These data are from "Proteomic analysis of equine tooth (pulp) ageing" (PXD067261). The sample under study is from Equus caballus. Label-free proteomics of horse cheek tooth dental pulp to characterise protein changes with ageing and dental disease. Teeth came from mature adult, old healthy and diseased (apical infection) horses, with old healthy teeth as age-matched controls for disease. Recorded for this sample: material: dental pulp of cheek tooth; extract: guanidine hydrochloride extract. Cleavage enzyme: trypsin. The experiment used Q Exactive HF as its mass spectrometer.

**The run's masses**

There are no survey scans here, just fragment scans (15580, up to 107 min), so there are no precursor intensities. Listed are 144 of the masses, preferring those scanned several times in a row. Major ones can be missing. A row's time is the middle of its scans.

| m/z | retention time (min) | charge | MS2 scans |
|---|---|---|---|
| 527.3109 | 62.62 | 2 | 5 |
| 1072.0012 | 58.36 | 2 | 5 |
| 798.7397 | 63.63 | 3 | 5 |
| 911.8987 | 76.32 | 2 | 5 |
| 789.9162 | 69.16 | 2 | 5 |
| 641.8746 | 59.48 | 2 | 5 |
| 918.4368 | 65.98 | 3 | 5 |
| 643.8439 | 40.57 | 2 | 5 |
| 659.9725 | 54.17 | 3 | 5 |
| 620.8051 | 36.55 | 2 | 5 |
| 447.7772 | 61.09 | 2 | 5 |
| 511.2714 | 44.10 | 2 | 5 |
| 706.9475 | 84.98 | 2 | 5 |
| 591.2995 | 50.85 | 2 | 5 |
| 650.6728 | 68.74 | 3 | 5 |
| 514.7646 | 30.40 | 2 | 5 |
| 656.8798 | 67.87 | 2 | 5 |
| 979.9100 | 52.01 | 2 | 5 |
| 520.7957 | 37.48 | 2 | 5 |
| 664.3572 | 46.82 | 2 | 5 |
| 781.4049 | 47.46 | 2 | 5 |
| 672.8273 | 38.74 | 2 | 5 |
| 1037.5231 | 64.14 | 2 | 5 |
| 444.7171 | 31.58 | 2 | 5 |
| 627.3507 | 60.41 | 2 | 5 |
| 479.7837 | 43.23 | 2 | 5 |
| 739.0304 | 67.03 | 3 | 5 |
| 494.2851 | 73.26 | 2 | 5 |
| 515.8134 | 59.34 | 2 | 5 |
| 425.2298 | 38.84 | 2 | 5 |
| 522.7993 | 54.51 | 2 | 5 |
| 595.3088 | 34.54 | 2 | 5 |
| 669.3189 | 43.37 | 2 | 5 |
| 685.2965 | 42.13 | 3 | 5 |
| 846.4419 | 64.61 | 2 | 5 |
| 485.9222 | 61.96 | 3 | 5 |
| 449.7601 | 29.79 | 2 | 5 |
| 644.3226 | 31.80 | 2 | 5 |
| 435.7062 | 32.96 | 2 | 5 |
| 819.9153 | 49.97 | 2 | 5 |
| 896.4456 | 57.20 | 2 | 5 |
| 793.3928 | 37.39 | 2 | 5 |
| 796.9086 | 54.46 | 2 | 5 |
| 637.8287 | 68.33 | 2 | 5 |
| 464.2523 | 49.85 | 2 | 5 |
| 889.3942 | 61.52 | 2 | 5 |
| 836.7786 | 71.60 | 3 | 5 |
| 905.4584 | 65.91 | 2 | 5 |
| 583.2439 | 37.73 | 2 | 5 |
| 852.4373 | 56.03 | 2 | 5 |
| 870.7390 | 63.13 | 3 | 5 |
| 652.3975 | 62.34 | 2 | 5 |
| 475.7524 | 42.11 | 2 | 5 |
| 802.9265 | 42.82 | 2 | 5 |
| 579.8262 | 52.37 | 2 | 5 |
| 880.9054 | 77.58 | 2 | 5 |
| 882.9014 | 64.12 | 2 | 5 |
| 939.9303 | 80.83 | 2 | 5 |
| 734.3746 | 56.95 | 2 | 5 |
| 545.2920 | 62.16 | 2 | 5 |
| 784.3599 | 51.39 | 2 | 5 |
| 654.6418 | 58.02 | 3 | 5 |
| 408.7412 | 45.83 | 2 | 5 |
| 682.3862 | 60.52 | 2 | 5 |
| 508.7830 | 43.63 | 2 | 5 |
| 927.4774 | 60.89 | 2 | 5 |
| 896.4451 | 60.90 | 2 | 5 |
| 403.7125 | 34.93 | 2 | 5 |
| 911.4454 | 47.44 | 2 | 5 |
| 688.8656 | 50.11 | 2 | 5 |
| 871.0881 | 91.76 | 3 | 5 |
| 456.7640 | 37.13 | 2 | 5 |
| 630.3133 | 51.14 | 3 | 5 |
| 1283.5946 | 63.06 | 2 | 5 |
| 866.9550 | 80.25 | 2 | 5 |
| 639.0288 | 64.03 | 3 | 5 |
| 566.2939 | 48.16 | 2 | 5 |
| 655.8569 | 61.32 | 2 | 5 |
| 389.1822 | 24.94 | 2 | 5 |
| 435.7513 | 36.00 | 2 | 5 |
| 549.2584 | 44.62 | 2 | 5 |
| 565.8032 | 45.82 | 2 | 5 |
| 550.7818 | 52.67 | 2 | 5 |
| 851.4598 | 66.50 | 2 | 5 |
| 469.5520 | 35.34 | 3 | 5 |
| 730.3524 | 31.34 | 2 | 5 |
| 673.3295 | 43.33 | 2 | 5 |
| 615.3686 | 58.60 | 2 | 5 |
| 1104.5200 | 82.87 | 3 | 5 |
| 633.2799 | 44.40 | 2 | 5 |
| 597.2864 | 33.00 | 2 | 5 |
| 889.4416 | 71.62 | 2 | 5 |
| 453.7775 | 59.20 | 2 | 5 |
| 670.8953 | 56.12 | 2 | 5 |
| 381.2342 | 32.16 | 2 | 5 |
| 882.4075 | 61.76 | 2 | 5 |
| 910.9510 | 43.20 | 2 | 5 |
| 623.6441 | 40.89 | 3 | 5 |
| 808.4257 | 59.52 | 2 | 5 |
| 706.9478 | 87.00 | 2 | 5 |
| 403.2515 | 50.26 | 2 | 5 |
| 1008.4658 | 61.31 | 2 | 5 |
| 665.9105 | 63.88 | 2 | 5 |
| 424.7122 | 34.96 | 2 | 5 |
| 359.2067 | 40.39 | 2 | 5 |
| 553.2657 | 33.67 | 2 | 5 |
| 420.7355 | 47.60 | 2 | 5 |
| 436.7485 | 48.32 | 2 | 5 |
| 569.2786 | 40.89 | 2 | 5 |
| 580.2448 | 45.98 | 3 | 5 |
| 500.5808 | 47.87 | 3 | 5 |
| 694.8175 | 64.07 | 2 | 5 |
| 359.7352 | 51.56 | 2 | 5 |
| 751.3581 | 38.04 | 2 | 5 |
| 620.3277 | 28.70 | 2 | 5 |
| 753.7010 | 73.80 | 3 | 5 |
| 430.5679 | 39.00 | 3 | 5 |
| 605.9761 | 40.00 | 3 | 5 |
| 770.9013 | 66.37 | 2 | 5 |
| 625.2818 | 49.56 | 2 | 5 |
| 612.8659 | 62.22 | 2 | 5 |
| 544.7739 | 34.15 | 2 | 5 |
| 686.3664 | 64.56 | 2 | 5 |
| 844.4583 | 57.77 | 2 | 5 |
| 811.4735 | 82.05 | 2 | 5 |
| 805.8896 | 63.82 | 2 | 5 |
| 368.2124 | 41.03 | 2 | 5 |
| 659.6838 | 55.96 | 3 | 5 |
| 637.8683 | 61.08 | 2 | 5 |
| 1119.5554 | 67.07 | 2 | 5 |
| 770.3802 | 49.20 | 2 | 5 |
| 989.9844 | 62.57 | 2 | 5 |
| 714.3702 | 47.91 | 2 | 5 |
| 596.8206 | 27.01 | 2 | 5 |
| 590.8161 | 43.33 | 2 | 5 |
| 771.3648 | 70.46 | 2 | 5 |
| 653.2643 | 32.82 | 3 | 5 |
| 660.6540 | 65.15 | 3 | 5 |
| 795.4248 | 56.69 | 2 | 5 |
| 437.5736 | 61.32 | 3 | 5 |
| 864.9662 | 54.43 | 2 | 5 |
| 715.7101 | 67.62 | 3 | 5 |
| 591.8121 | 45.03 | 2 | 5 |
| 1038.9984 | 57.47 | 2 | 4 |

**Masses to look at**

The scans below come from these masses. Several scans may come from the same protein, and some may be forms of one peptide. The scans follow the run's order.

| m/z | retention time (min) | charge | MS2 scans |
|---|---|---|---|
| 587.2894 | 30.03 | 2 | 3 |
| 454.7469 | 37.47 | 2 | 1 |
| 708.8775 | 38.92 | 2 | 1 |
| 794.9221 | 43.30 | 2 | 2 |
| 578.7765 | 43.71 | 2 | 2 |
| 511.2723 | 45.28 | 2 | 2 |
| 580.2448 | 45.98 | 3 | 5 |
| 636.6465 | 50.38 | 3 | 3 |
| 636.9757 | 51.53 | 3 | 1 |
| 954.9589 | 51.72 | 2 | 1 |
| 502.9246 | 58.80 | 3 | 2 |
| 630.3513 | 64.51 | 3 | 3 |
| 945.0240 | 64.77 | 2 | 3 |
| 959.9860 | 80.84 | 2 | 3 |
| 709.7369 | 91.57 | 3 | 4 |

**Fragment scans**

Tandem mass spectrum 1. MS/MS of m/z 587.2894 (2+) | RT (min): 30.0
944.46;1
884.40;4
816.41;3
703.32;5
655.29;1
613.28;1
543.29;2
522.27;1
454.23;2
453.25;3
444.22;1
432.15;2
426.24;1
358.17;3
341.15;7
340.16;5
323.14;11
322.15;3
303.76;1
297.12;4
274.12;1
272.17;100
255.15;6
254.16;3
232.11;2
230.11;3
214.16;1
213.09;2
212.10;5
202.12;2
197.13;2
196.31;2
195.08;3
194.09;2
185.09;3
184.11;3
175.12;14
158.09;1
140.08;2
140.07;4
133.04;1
Call: QTQIC[Carbamidomethyl]VGDPR
Confidence: 0.99
Protein: Cathepsin G (CTSG, A0A5F5PKL6)
Assignments:
C(cam) immonium: 133.04
y1-NH3: 158.09
y1: 175.12
a2: 202.12
b2-H2O: 212.10
b2-NH3: 213.09
b2: 230.11
y2-H2O: 254.16
y2-NH3: 255.15
y2: 272.17
int. IC[Carbamidomethyl]: 274.12
b3-H2O: 340.16
b3-NH3: 341.15
b3: 358.17
int. C[Carbamidomethyl]VGD: 432.15
y4: 444.22
b4-H2O: 453.25
b4-NH3: 454.23
y5: 543.29
b5-H2O: 613.28
y6: 703.32
y7: 816.41
b8-H2O: 884.40
y8: 944.46

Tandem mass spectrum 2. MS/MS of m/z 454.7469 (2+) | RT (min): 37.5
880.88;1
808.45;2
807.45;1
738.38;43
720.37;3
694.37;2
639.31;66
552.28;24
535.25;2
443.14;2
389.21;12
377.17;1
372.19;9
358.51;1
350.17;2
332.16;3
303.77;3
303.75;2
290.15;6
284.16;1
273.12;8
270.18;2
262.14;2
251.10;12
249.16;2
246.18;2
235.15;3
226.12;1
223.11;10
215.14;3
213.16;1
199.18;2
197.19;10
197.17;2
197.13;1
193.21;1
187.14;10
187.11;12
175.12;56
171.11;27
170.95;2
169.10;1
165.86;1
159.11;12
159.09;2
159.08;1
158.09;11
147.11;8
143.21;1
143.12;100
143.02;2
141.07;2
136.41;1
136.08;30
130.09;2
Call: GIVSYVN[Deamidated]R
Confidence: 0.99
Protein: Cathepsin G (CTSG, A0A5F5PKL6)
Assignments:
Y immonium: 136.08
a2: 143.12
y1-NH3: 158.09
int. VS-CO: 159.11
int. VS-H2O: 169.10
b2: 171.11
y1: 175.12
int. VS: 187.11
int. IV: 213.16
int. SY-CO: 223.11
int. SY: 251.10
b3: 270.18
y2-NH3: 273.12
y2: 290.15
int. VSY-H2O: 332.16
int. VSY: 350.17
y3-NH3: 372.19
y3: 389.21
y4-NH3: 535.25
y4: 552.28
y5: 639.31
y6-H2O: 720.37
y6: 738.38

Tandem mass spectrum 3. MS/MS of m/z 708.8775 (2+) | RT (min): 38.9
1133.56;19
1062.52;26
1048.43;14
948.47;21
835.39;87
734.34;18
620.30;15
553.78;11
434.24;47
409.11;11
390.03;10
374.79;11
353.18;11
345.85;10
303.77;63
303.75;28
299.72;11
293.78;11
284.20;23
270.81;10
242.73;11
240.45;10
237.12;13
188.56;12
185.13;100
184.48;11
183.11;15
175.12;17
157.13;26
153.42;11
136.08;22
Call: LAVANITNADSATR
Confidence: 0.99
Protein: Stomatin (STOM, F6RA08)
Assignments:
a2: 157.13
y1: 175.12
b2: 185.13
b3: 284.20
y4: 434.24
y6: 620.30
y7: 734.34
y8: 835.39
y9: 948.47
y10: 1062.52
y11: 1133.56

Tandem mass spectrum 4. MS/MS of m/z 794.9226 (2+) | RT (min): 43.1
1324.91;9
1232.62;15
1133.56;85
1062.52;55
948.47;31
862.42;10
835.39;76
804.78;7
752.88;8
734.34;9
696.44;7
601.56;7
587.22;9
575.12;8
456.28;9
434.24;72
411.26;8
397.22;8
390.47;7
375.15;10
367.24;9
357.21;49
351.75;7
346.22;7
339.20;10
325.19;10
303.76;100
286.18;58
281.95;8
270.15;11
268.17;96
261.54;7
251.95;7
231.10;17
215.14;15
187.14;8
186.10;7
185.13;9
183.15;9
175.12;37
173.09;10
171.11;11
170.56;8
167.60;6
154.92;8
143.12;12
Against scan 3, the neutral mass is about 172.09 Da heavier. The peaks in common include that scan's y1, y4, y7, y8, y9, y10 and y11. Shifted by that mass: scan 3's b2 to 357.21 (b4 here), b3 to 456.28 (b5 here).
Call: ATLAVANITNADSATR
Confidence: 0.99
Protein: Stomatin (STOM, F6RA08)
Assignments:
int. AV-CO: 143.12
int. AV: 171.11
b2: 173.09
y1: 175.12
int. LA: 185.13
int. TL-CO: 187.14
int. TL: 215.14
b3-H2O: 268.17
b3: 286.18
b4-H2O: 339.20
b4: 357.21
int. DSAT: 375.15
y4: 434.24
b5: 456.28
y7: 734.34
y8: 835.39
y9: 948.47
y10: 1062.52
y11: 1133.56
y12: 1232.62

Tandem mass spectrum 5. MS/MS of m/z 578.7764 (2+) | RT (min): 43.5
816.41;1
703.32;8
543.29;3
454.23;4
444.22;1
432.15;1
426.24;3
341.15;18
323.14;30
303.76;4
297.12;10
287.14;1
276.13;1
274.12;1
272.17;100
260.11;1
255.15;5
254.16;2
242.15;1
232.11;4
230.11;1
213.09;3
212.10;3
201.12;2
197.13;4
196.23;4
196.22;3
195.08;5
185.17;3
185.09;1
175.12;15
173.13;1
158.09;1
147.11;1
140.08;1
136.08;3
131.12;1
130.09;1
Against scan 1, the neutral mass is about 17.03 Da lighter. The peaks in common include scan 1's y1, y2, y4, y5, y6 and y7. Shifted by that mass: scan 1's b2 to 213.09, b3 to 341.15.
Call: [Gln->pyro-Glu]-QTQIC[Carbamidomethyl]VGDPR
Confidence: 0.99
Protein: Cathepsin G (CTSG, A0A5F5PKL6)
Assignments:
y1-NH3: 158.09
y1: 175.12
a2: 185.09
b2-H2O: 195.08
int. TQ-H2O: 212.10
b2: 213.09
int. TQ: 230.11
int. C[Carbamidomethyl]V-CO: 232.11
int. QI: 242.15
y2-H2O: 254.16
y2-NH3: 255.15
int. C[Carbamidomethyl]V: 260.11
y2: 272.17
int. IC[Carbamidomethyl]: 274.12
b3-H2O: 323.14
b3: 341.15
a4: 426.24
int. C[Carbamidomethyl]VGD: 432.15
y4: 444.22
b4: 454.23
y5: 543.29
y6: 703.32
y7: 816.41

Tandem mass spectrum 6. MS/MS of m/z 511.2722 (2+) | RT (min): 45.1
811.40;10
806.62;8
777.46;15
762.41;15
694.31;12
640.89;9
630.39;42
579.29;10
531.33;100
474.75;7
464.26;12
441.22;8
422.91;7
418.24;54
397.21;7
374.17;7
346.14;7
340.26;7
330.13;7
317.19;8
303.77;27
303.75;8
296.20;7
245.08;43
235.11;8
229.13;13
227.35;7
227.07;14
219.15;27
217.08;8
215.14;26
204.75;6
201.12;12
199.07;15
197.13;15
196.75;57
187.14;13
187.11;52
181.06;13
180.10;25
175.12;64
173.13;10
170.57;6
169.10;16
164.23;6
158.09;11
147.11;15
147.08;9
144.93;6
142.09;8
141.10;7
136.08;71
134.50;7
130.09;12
Call: EDFVLTAAR
Confidence: 0.99
Protein: Cathepsin G (CTSG, A0A5F5PKL6)
Assignments:
y1-NH3: 158.09
y1: 175.12
a2: 217.08
b2-H2O: 227.07
y2-NH3: 229.13
b2: 245.08
y3: 317.19
y4: 418.24
y5: 531.33
y6: 630.39
y7: 777.46

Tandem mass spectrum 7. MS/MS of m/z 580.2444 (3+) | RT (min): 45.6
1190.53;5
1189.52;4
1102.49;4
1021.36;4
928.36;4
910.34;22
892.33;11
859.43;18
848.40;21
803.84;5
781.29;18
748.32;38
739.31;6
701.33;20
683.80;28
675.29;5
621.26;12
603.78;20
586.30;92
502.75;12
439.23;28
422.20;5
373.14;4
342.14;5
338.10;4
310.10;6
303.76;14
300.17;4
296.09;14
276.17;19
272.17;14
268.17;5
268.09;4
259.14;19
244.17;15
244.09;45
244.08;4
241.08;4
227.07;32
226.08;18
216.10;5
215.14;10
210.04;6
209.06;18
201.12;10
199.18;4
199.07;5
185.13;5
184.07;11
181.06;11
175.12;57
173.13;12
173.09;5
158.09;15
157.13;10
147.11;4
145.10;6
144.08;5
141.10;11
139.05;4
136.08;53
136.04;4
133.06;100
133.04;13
Call: DQEC[Carbamidomethyl]SDRFDFYTR
Confidence: 0.99
Protein: Cathepsin G (CTSG, A0A5F5PKL6)
Assignments:
C(cam) immonium: 133.04
Y immonium: 136.08
y1-NH3: 158.09
y1: 175.12
a2: 216.10
b2-H2O: 226.08
b2-NH3: 227.07
b2: 244.09
y2-NH3: 259.14
y2: 276.17
b3: 373.14
y3-NH3: 422.20
y3: 439.23
y7++: 502.75
y4: 586.30
y9++: 603.78
y10-NH3++: 675.29
y10++: 683.80
y5: 701.33
y11-H2O++: 739.31
y11++: 748.32
y12-NH3++: 803.84
y6: 848.40
b8-NH3: 1021.36
y8-NH3: 1102.49
y9-NH3: 1189.52
y9-NH3 13C: 1190.53

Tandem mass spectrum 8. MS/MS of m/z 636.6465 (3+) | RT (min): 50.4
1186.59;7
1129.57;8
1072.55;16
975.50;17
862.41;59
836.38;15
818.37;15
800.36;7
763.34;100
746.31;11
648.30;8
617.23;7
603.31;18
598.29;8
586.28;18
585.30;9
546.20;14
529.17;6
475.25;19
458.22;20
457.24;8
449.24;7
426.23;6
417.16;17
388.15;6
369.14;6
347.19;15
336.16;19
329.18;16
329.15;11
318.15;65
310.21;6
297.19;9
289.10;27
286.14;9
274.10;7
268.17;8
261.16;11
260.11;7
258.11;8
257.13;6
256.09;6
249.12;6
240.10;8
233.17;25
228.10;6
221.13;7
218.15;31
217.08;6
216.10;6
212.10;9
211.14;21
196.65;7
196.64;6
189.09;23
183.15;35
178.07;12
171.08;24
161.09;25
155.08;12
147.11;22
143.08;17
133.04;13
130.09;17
Call: STFLGDTGGPLVC[Carbamidomethyl]QQEAK
Confidence: 0.99
Protein: Cathepsin G (CTSG, A0A5F5PKL6)
Assignments:
y1-NH3: 130.09
C(cam) immonium: 133.04
y1: 147.11
int. GP: 155.08
a2: 161.09
b2-H2O: 171.08
int. PL-CO: 183.15
b2: 189.09
int. PL: 211.14
int. GGP: 212.10
int. TGG: 216.10
int. DT: 217.08
y2: 218.15
int. TF-CO: 221.13
int. FL-CO: 233.17
int. QE-H2O: 240.10
int. TF: 249.12
int. GDT-H2O: 256.09
int. QQ: 257.13
int. QE: 258.11
int. VC[Carbamidomethyl]: 260.11
int. FL: 261.16
int. GPL: 268.17
int. GDT: 274.10
int. LGD: 286.14
int. C[Carbamidomethyl]Q: 289.10
int. PLV: 310.21
b3-H2O: 318.15
int. QEA: 329.15
y3-H2O: 329.18
b3: 336.16
y3: 347.19
int. C[Carbamidomethyl]QQ: 417.16
b4: 449.24
y4-H2O: 457.24
y4-NH3: 458.22
y4: 475.25
int. C[Carbamidomethyl]QQE: 546.20
y5-H2O: 585.30
y5-NH3: 586.28
y5: 603.31
y6-NH3: 746.31
y6: 763.34
b9-H2O: 818.37
b9: 836.38
y7: 862.41
y8: 975.50
y9: 1072.55
y10: 1129.57
y11: 1186.59

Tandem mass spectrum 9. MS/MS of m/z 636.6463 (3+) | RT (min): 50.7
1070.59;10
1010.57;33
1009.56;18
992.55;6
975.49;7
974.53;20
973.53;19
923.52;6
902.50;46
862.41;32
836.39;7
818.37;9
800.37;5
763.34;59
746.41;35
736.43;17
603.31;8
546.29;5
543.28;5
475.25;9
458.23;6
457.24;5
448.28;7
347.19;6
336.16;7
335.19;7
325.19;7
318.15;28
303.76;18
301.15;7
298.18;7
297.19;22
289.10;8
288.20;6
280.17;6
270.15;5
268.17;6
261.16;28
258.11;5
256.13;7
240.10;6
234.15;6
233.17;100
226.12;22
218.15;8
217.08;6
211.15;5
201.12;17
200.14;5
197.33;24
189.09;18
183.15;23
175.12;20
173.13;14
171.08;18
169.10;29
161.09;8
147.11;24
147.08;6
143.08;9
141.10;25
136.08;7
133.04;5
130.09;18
The same precursor as scan 8 and at about the same time. Shared peaks include scan 8's y1, y2, y3, y4, y5, y6, y7 and y8.
Call: STFLGDTGGPLVC[Carbamidomethyl]QQEAK
Confidence: 0.99
Protein: Cathepsin G (CTSG, A0A5F5PKL6)
Assignments:
y1-NH3: 130.09
C(cam) immonium: 133.04
y1: 147.11
a2: 161.09
b2-H2O: 171.08
b2: 189.09
y2-H2O: 200.14
y2-NH3: 201.12
y2: 218.15
int. GPL: 268.17
b3-H2O: 318.15
int. GGPL: 325.19
b3: 336.16
y3: 347.19
y4-H2O: 457.24
y4-NH3: 458.23
y4: 475.25
y5: 603.31
y6: 763.34
b9-H2O: 818.37
b9: 836.39
y7: 862.41
y8: 975.49

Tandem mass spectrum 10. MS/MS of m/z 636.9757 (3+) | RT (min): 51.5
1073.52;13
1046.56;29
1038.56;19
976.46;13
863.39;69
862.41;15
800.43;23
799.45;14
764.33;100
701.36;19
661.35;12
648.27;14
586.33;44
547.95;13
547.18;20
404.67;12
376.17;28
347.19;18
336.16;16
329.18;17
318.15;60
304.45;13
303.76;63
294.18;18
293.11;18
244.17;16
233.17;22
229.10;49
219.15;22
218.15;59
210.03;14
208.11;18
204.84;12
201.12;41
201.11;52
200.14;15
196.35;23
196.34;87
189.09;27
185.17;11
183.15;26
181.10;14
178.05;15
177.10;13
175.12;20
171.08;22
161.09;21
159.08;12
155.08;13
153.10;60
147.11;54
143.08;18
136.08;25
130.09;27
Against scan 8, this peptide measures about 0.99 Da heavier. Recurring here: scan 8's b2, b3, y1, y2 and y3. Moved by the same mass: that scan's y6 to 764.33, y7 to 863.39, y9 to 1073.52.
Call: STFLGDTGGPLVC[Carbamidomethyl]QQ[Deamidated]EAK
Confidence: 0.50
Competing matches: STFLGDTGGPLVC[Carbamidomethyl]Q[Deamidated]QEAK (confidence 0.45)
Protein: Cathepsin G (CTSG, A0A5F5PKL6)
Assignments (top candidate):
y1-NH3: 130.09
y1: 147.11
a2: 161.09
b2-H2O: 171.08
b2: 189.09
y2-H2O: 200.14
y2-NH3: 201.12
y2: 218.15
b3-H2O: 318.15
y3-H2O: 329.18
b3: 336.16
y3: 347.19
int. C[Carbamidomethyl]QQ[Deamidated]E: 547.18
y6: 764.33
y7: 863.39
y9: 1073.52

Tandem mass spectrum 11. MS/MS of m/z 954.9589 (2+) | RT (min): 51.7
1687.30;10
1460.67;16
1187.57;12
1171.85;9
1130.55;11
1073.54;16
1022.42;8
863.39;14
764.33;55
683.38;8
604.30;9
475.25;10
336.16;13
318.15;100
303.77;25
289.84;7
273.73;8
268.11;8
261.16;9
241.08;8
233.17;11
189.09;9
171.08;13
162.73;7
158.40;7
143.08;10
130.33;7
Against scan 8, this peptide measures about 0.99 Da heavier. Shared peaks include scan 8's b2, b3 and y4. Moved by the same mass: scan 8's y5 to 604.30, y6 to 764.33, y7 to 863.39, y9 to 1073.54, y10 to 1130.55.
Call: STFLGDTGGPLVC[Carbamidomethyl]Q[Deamidated]QEAK
Confidence: 0.90
Competing matches: STFLGDTGGPLVC[Carbamidomethyl]QQ[Deamidated]EAK (confidence 0.10)
Protein: Cathepsin G (CTSG, A0A5F5PKL6)
Assignments (top candidate):
b2-H2O: 171.08
b2: 189.09
int. FL-CO: 233.17
int. FL: 261.16
b3-H2O: 318.15
b3: 336.16
y4: 475.25
y5: 604.30
y6: 764.33
y7: 863.39
y9: 1073.54
y10: 1130.55
y11: 1187.57
y14: 1460.67

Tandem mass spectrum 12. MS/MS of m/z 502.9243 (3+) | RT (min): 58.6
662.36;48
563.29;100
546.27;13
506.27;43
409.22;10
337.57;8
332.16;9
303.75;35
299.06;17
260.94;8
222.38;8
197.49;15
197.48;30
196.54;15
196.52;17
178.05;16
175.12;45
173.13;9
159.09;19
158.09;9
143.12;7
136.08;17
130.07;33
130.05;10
Call: C[Carbamidomethyl]TVAGWGLVGPYAR
Confidence: 0.90
Protein: Cathepsin G (CTSG, A0A5F5PKL6)
Assignments:
Y immonium: 136.08
y1-NH3: 158.09
W immonium: 159.09
y1: 175.12
int. PYA: 332.16
y3: 409.22
y4: 506.27
y5-NH3: 546.27
y5: 563.29
y6: 662.36

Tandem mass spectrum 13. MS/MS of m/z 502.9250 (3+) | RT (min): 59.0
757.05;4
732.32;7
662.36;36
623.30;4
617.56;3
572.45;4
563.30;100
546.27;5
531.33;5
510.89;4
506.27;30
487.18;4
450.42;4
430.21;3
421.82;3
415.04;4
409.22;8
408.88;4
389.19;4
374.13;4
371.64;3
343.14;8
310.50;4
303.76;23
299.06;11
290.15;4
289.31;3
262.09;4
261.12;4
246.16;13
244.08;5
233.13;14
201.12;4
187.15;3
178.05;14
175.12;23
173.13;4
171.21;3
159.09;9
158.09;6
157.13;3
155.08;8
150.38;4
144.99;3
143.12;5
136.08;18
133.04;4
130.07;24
Same precursor as scan 12 and at about the same time. Recurring here: scan 12's y1, y3, y4, y5 and y6.
Call: C[Carbamidomethyl]TVAGWGLVGPYAR
Confidence: 0.99
Protein: Cathepsin G (CTSG, A0A5F5PKL6)
Assignments:
a1: 133.04
Y immonium: 136.08
int. GP: 155.08
y1-NH3: 158.09
W immonium: 159.09
int. TV-CO: 173.13
y1: 175.12
int. TV: 201.12
int. PY-CO: 233.13
b2-H2O: 244.08
y2: 246.16
int. PY: 261.12
b2: 262.09
b3-H2O: 343.14
int. GPYA: 389.19
y3: 409.22
y4: 506.27
y5-NH3: 546.27
y5: 563.30
y6: 662.36
b7: 732.32

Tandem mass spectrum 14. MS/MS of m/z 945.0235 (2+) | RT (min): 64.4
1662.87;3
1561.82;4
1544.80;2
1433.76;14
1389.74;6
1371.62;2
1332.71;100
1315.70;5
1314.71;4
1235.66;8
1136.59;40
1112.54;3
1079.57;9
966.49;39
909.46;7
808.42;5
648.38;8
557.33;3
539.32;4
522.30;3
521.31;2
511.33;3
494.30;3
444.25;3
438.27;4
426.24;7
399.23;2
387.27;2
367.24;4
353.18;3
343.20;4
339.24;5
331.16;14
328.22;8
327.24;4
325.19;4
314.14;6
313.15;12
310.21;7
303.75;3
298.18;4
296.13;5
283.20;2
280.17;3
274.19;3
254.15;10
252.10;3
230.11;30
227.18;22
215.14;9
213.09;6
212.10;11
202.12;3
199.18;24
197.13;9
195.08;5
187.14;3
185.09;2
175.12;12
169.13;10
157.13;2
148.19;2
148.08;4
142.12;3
Call: LLTQTPVGLGTC[Carbamidomethyl]GGFLVR
Confidence: 0.99
Protein: Cathepsin G (CTSG, A0A5F5PKL6)
Assignments:
int. PV-CO: 169.13
y1: 175.12
int. LT-CO: 187.14
int. PV: 197.13
a2: 199.18
int. TQ-CO: 202.12
int. TQ-H2O: 212.10
int. LT: 215.14
b2: 227.18
int. TQ: 230.11
int. PVG: 254.15
y2: 274.19
int. TPV-H2O: 280.17
int. TPV: 298.18
b3-H2O: 310.21
int. TQT-H2O: 313.15
int. LTQ-H2O: 325.19
b3: 328.22
int. TQT: 331.16
int. LTQ: 343.20
int. PVGL: 367.24
y3: 387.27
int. QTPV: 426.24
b4-H2O: 438.27
int. LTQT: 444.25
b5-H2O: 539.32
b5: 557.33
y6: 648.38
y7: 808.42
y8: 909.46
y9: 966.49
y10: 1079.57
y11: 1136.59
y12: 1235.66
y13-H2O: 1314.71
y13-NH3: 1315.70
y13: 1332.71
y14: 1433.76
y15-NH3: 1544.80
y15: 1561.82
y16: 1662.87

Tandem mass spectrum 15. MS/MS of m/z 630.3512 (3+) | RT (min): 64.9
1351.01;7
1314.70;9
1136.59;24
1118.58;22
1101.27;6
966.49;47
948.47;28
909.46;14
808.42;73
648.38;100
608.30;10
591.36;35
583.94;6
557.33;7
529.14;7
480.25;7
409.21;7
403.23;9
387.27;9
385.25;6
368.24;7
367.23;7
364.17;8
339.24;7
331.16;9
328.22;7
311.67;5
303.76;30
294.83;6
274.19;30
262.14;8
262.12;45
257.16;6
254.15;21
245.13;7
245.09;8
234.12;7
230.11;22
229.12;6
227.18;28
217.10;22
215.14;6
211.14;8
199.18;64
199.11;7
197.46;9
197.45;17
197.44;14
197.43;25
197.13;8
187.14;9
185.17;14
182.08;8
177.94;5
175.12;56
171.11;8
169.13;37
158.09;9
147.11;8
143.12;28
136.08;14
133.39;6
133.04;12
Same neutral mass as scan 14, in a different charge state and at about the same time. Recurring here: scan 14's y1, y2, y3, y6, y7, y8, y9 and y11.
Call: LLTQTPVGLGTC[Carbamidomethyl]GGFLVR
Confidence: 0.99
Protein: Cathepsin G (CTSG, A0A5F5PKL6)
Assignments:
C(cam) immonium: 133.04
int. GL-CO: 143.12
y1-NH3: 158.09
int. PV-CO: 169.13
int. GL: 171.11
y1: 175.12
int. LT-CO: 187.14
int. PV: 197.13
int. TP: 199.11
a2: 199.18
int. LT: 215.14
b2: 227.18
int. TQ: 230.11
int. PVG: 254.15
y2-NH3: 257.16
int. GGF: 262.12
y2: 274.19
b3: 328.22
int. TQT: 331.16
int. PVGL: 367.23
y3: 387.27
b5: 557.33
y5: 591.36
y6: 648.38
y7: 808.42
y8: 909.46
y9-H2O: 948.47
y9: 966.49
y11-H2O: 1118.58
y11: 1136.59
y13-H2O: 1314.70

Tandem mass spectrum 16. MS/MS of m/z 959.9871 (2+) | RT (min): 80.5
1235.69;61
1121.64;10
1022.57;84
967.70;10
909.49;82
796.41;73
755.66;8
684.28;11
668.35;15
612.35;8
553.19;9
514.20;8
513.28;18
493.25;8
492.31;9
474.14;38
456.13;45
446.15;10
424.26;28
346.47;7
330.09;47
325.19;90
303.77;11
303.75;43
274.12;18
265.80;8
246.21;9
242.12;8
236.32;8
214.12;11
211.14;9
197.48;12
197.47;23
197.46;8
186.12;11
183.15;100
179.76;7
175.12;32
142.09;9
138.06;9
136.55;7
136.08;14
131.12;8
Call: C[Pyro-carbamidomethyl]WGSPINVILGAHNIER
Confidence: 0.75
Protein: Cathepsin G (CTSG, A0A5F5PKL6), if the peptide is right
Assignments:
y1: 175.12
int. PI-CO: 183.15
int. NV-CO: 186.12
int. PI: 211.14
int. NV: 214.12
int. PIN: 325.19
b2: 330.09
int. PINV: 424.26
a4: 446.15
b4-H2O: 456.13
b4: 474.14
y4-H2O: 513.28
b5-H2O: 553.19
y5: 668.35
b6: 684.28
y7: 796.41
y8: 909.49
y9: 1022.57
y10: 1121.64
y11: 1235.69

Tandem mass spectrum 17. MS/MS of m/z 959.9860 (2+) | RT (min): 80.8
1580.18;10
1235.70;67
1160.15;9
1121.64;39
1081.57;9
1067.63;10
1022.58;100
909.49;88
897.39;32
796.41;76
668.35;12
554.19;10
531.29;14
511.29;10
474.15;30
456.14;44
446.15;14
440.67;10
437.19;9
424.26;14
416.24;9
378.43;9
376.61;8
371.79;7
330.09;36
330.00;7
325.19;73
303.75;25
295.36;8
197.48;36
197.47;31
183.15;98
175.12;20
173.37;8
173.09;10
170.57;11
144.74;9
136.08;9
Call: C[Pyro-carbamidomethyl]WGSPINVILGAHNIER
Confidence: 0.75
Protein: Cathepsin G (CTSG, A0A5F5PKL6), if the peptide is right
Assignments:
y1: 175.12
int. PIN: 325.19
b2: 330.09
int. PINV: 424.26
a4: 446.15
b4-H2O: 456.14
b4: 474.15
y4: 531.29
y5: 668.35
y7: 796.41
b8: 897.39
y8: 909.49
y9: 1022.58
y10: 1121.64
y11: 1235.70

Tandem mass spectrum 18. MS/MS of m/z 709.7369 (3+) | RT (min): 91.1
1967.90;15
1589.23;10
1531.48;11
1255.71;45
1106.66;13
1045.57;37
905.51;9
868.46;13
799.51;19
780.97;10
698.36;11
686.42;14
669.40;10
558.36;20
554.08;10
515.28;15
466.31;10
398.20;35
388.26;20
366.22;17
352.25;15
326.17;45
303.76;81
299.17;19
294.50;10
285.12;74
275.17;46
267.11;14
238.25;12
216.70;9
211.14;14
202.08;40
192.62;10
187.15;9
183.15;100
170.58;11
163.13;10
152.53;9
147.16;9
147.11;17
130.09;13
Call: NSTIVFPLPIDMLQGIIGAK
Confidence: 0.99
Protein: Stomatin (STOM, F6RA08)
Assignments:
y1-NH3: 130.09
y1: 147.11
int. PL-CO: 183.15
b2: 202.08
int. PL: 211.14
y3: 275.17
b3-H2O: 285.12
int. LQG: 299.17
int. PID: 326.17
y4: 388.26
b4-H2O: 398.20
b5: 515.28
y6: 558.36
y7-NH3: 669.40
y7: 686.42
int. PIDMLQ: 698.36
y8: 799.51
y10: 1045.57
y12: 1255.71

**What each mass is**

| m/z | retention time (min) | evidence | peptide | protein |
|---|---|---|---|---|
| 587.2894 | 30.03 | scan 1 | QTQIC[Carbamidomethyl]VGDPR | CTSG |
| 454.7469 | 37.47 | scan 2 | GIVSYVN[Deamidated]R | CTSG |
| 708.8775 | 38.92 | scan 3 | LAVANITNADSATR | STOM |
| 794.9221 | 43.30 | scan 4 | ATLAVANITNADSATR | STOM |
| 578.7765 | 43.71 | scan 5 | [Gln->pyro-Glu]-QTQIC[Carbamidomethyl]VGDPR | CTSG |
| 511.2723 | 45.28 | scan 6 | EDFVLTAAR | CTSG |
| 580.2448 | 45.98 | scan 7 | DQEC[Carbamidomethyl]SDRFDFYTR | CTSG |
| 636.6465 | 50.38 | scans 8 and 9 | STFLGDTGGPLVC[Carbamidomethyl]QQEAK | CTSG |
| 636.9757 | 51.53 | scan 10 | STFLGDTGGPLVC[Carbamidomethyl]QQ[Deamidated]EAK (site uncertain) | CTSG |
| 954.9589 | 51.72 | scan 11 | STFLGDTGGPLVC[Carbamidomethyl]Q[Deamidated]QEAK (site uncertain) | CTSG |
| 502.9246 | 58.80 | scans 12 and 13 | C[Carbamidomethyl]TVAGWGLVGPYAR | CTSG |
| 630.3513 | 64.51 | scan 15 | LLTQTPVGLGTC[Carbamidomethyl]GGFLVR | CTSG |
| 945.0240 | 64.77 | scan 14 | LLTQTPVGLGTC[Carbamidomethyl]GGFLVR | CTSG |
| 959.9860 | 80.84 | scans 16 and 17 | C[Pyro-carbamidomethyl]WGSPINVILGAHNIER (uncertain) | CTSG, if the peptide is right |
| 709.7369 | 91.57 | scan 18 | NSTIVFPLPIDMLQGIIGAK | STOM |

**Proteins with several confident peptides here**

- Scans 1, 2, 5, 6, 7, 8, 9, 10, 11, 12, 13, 14 and 15: 7 peptides of Cathepsin G (CTSG, A0A5F5PKL6). These scans cover residues 38-64, 142-155, 169-191 and 195-220 of its 256 residues. Scans 16 and 17 may belong here too.
- Scans 3, 4 and 18: 3 peptides of Stomatin (STOM, F6RA08). These scans cover residues 129-144 and 264-283 of its 284 residues.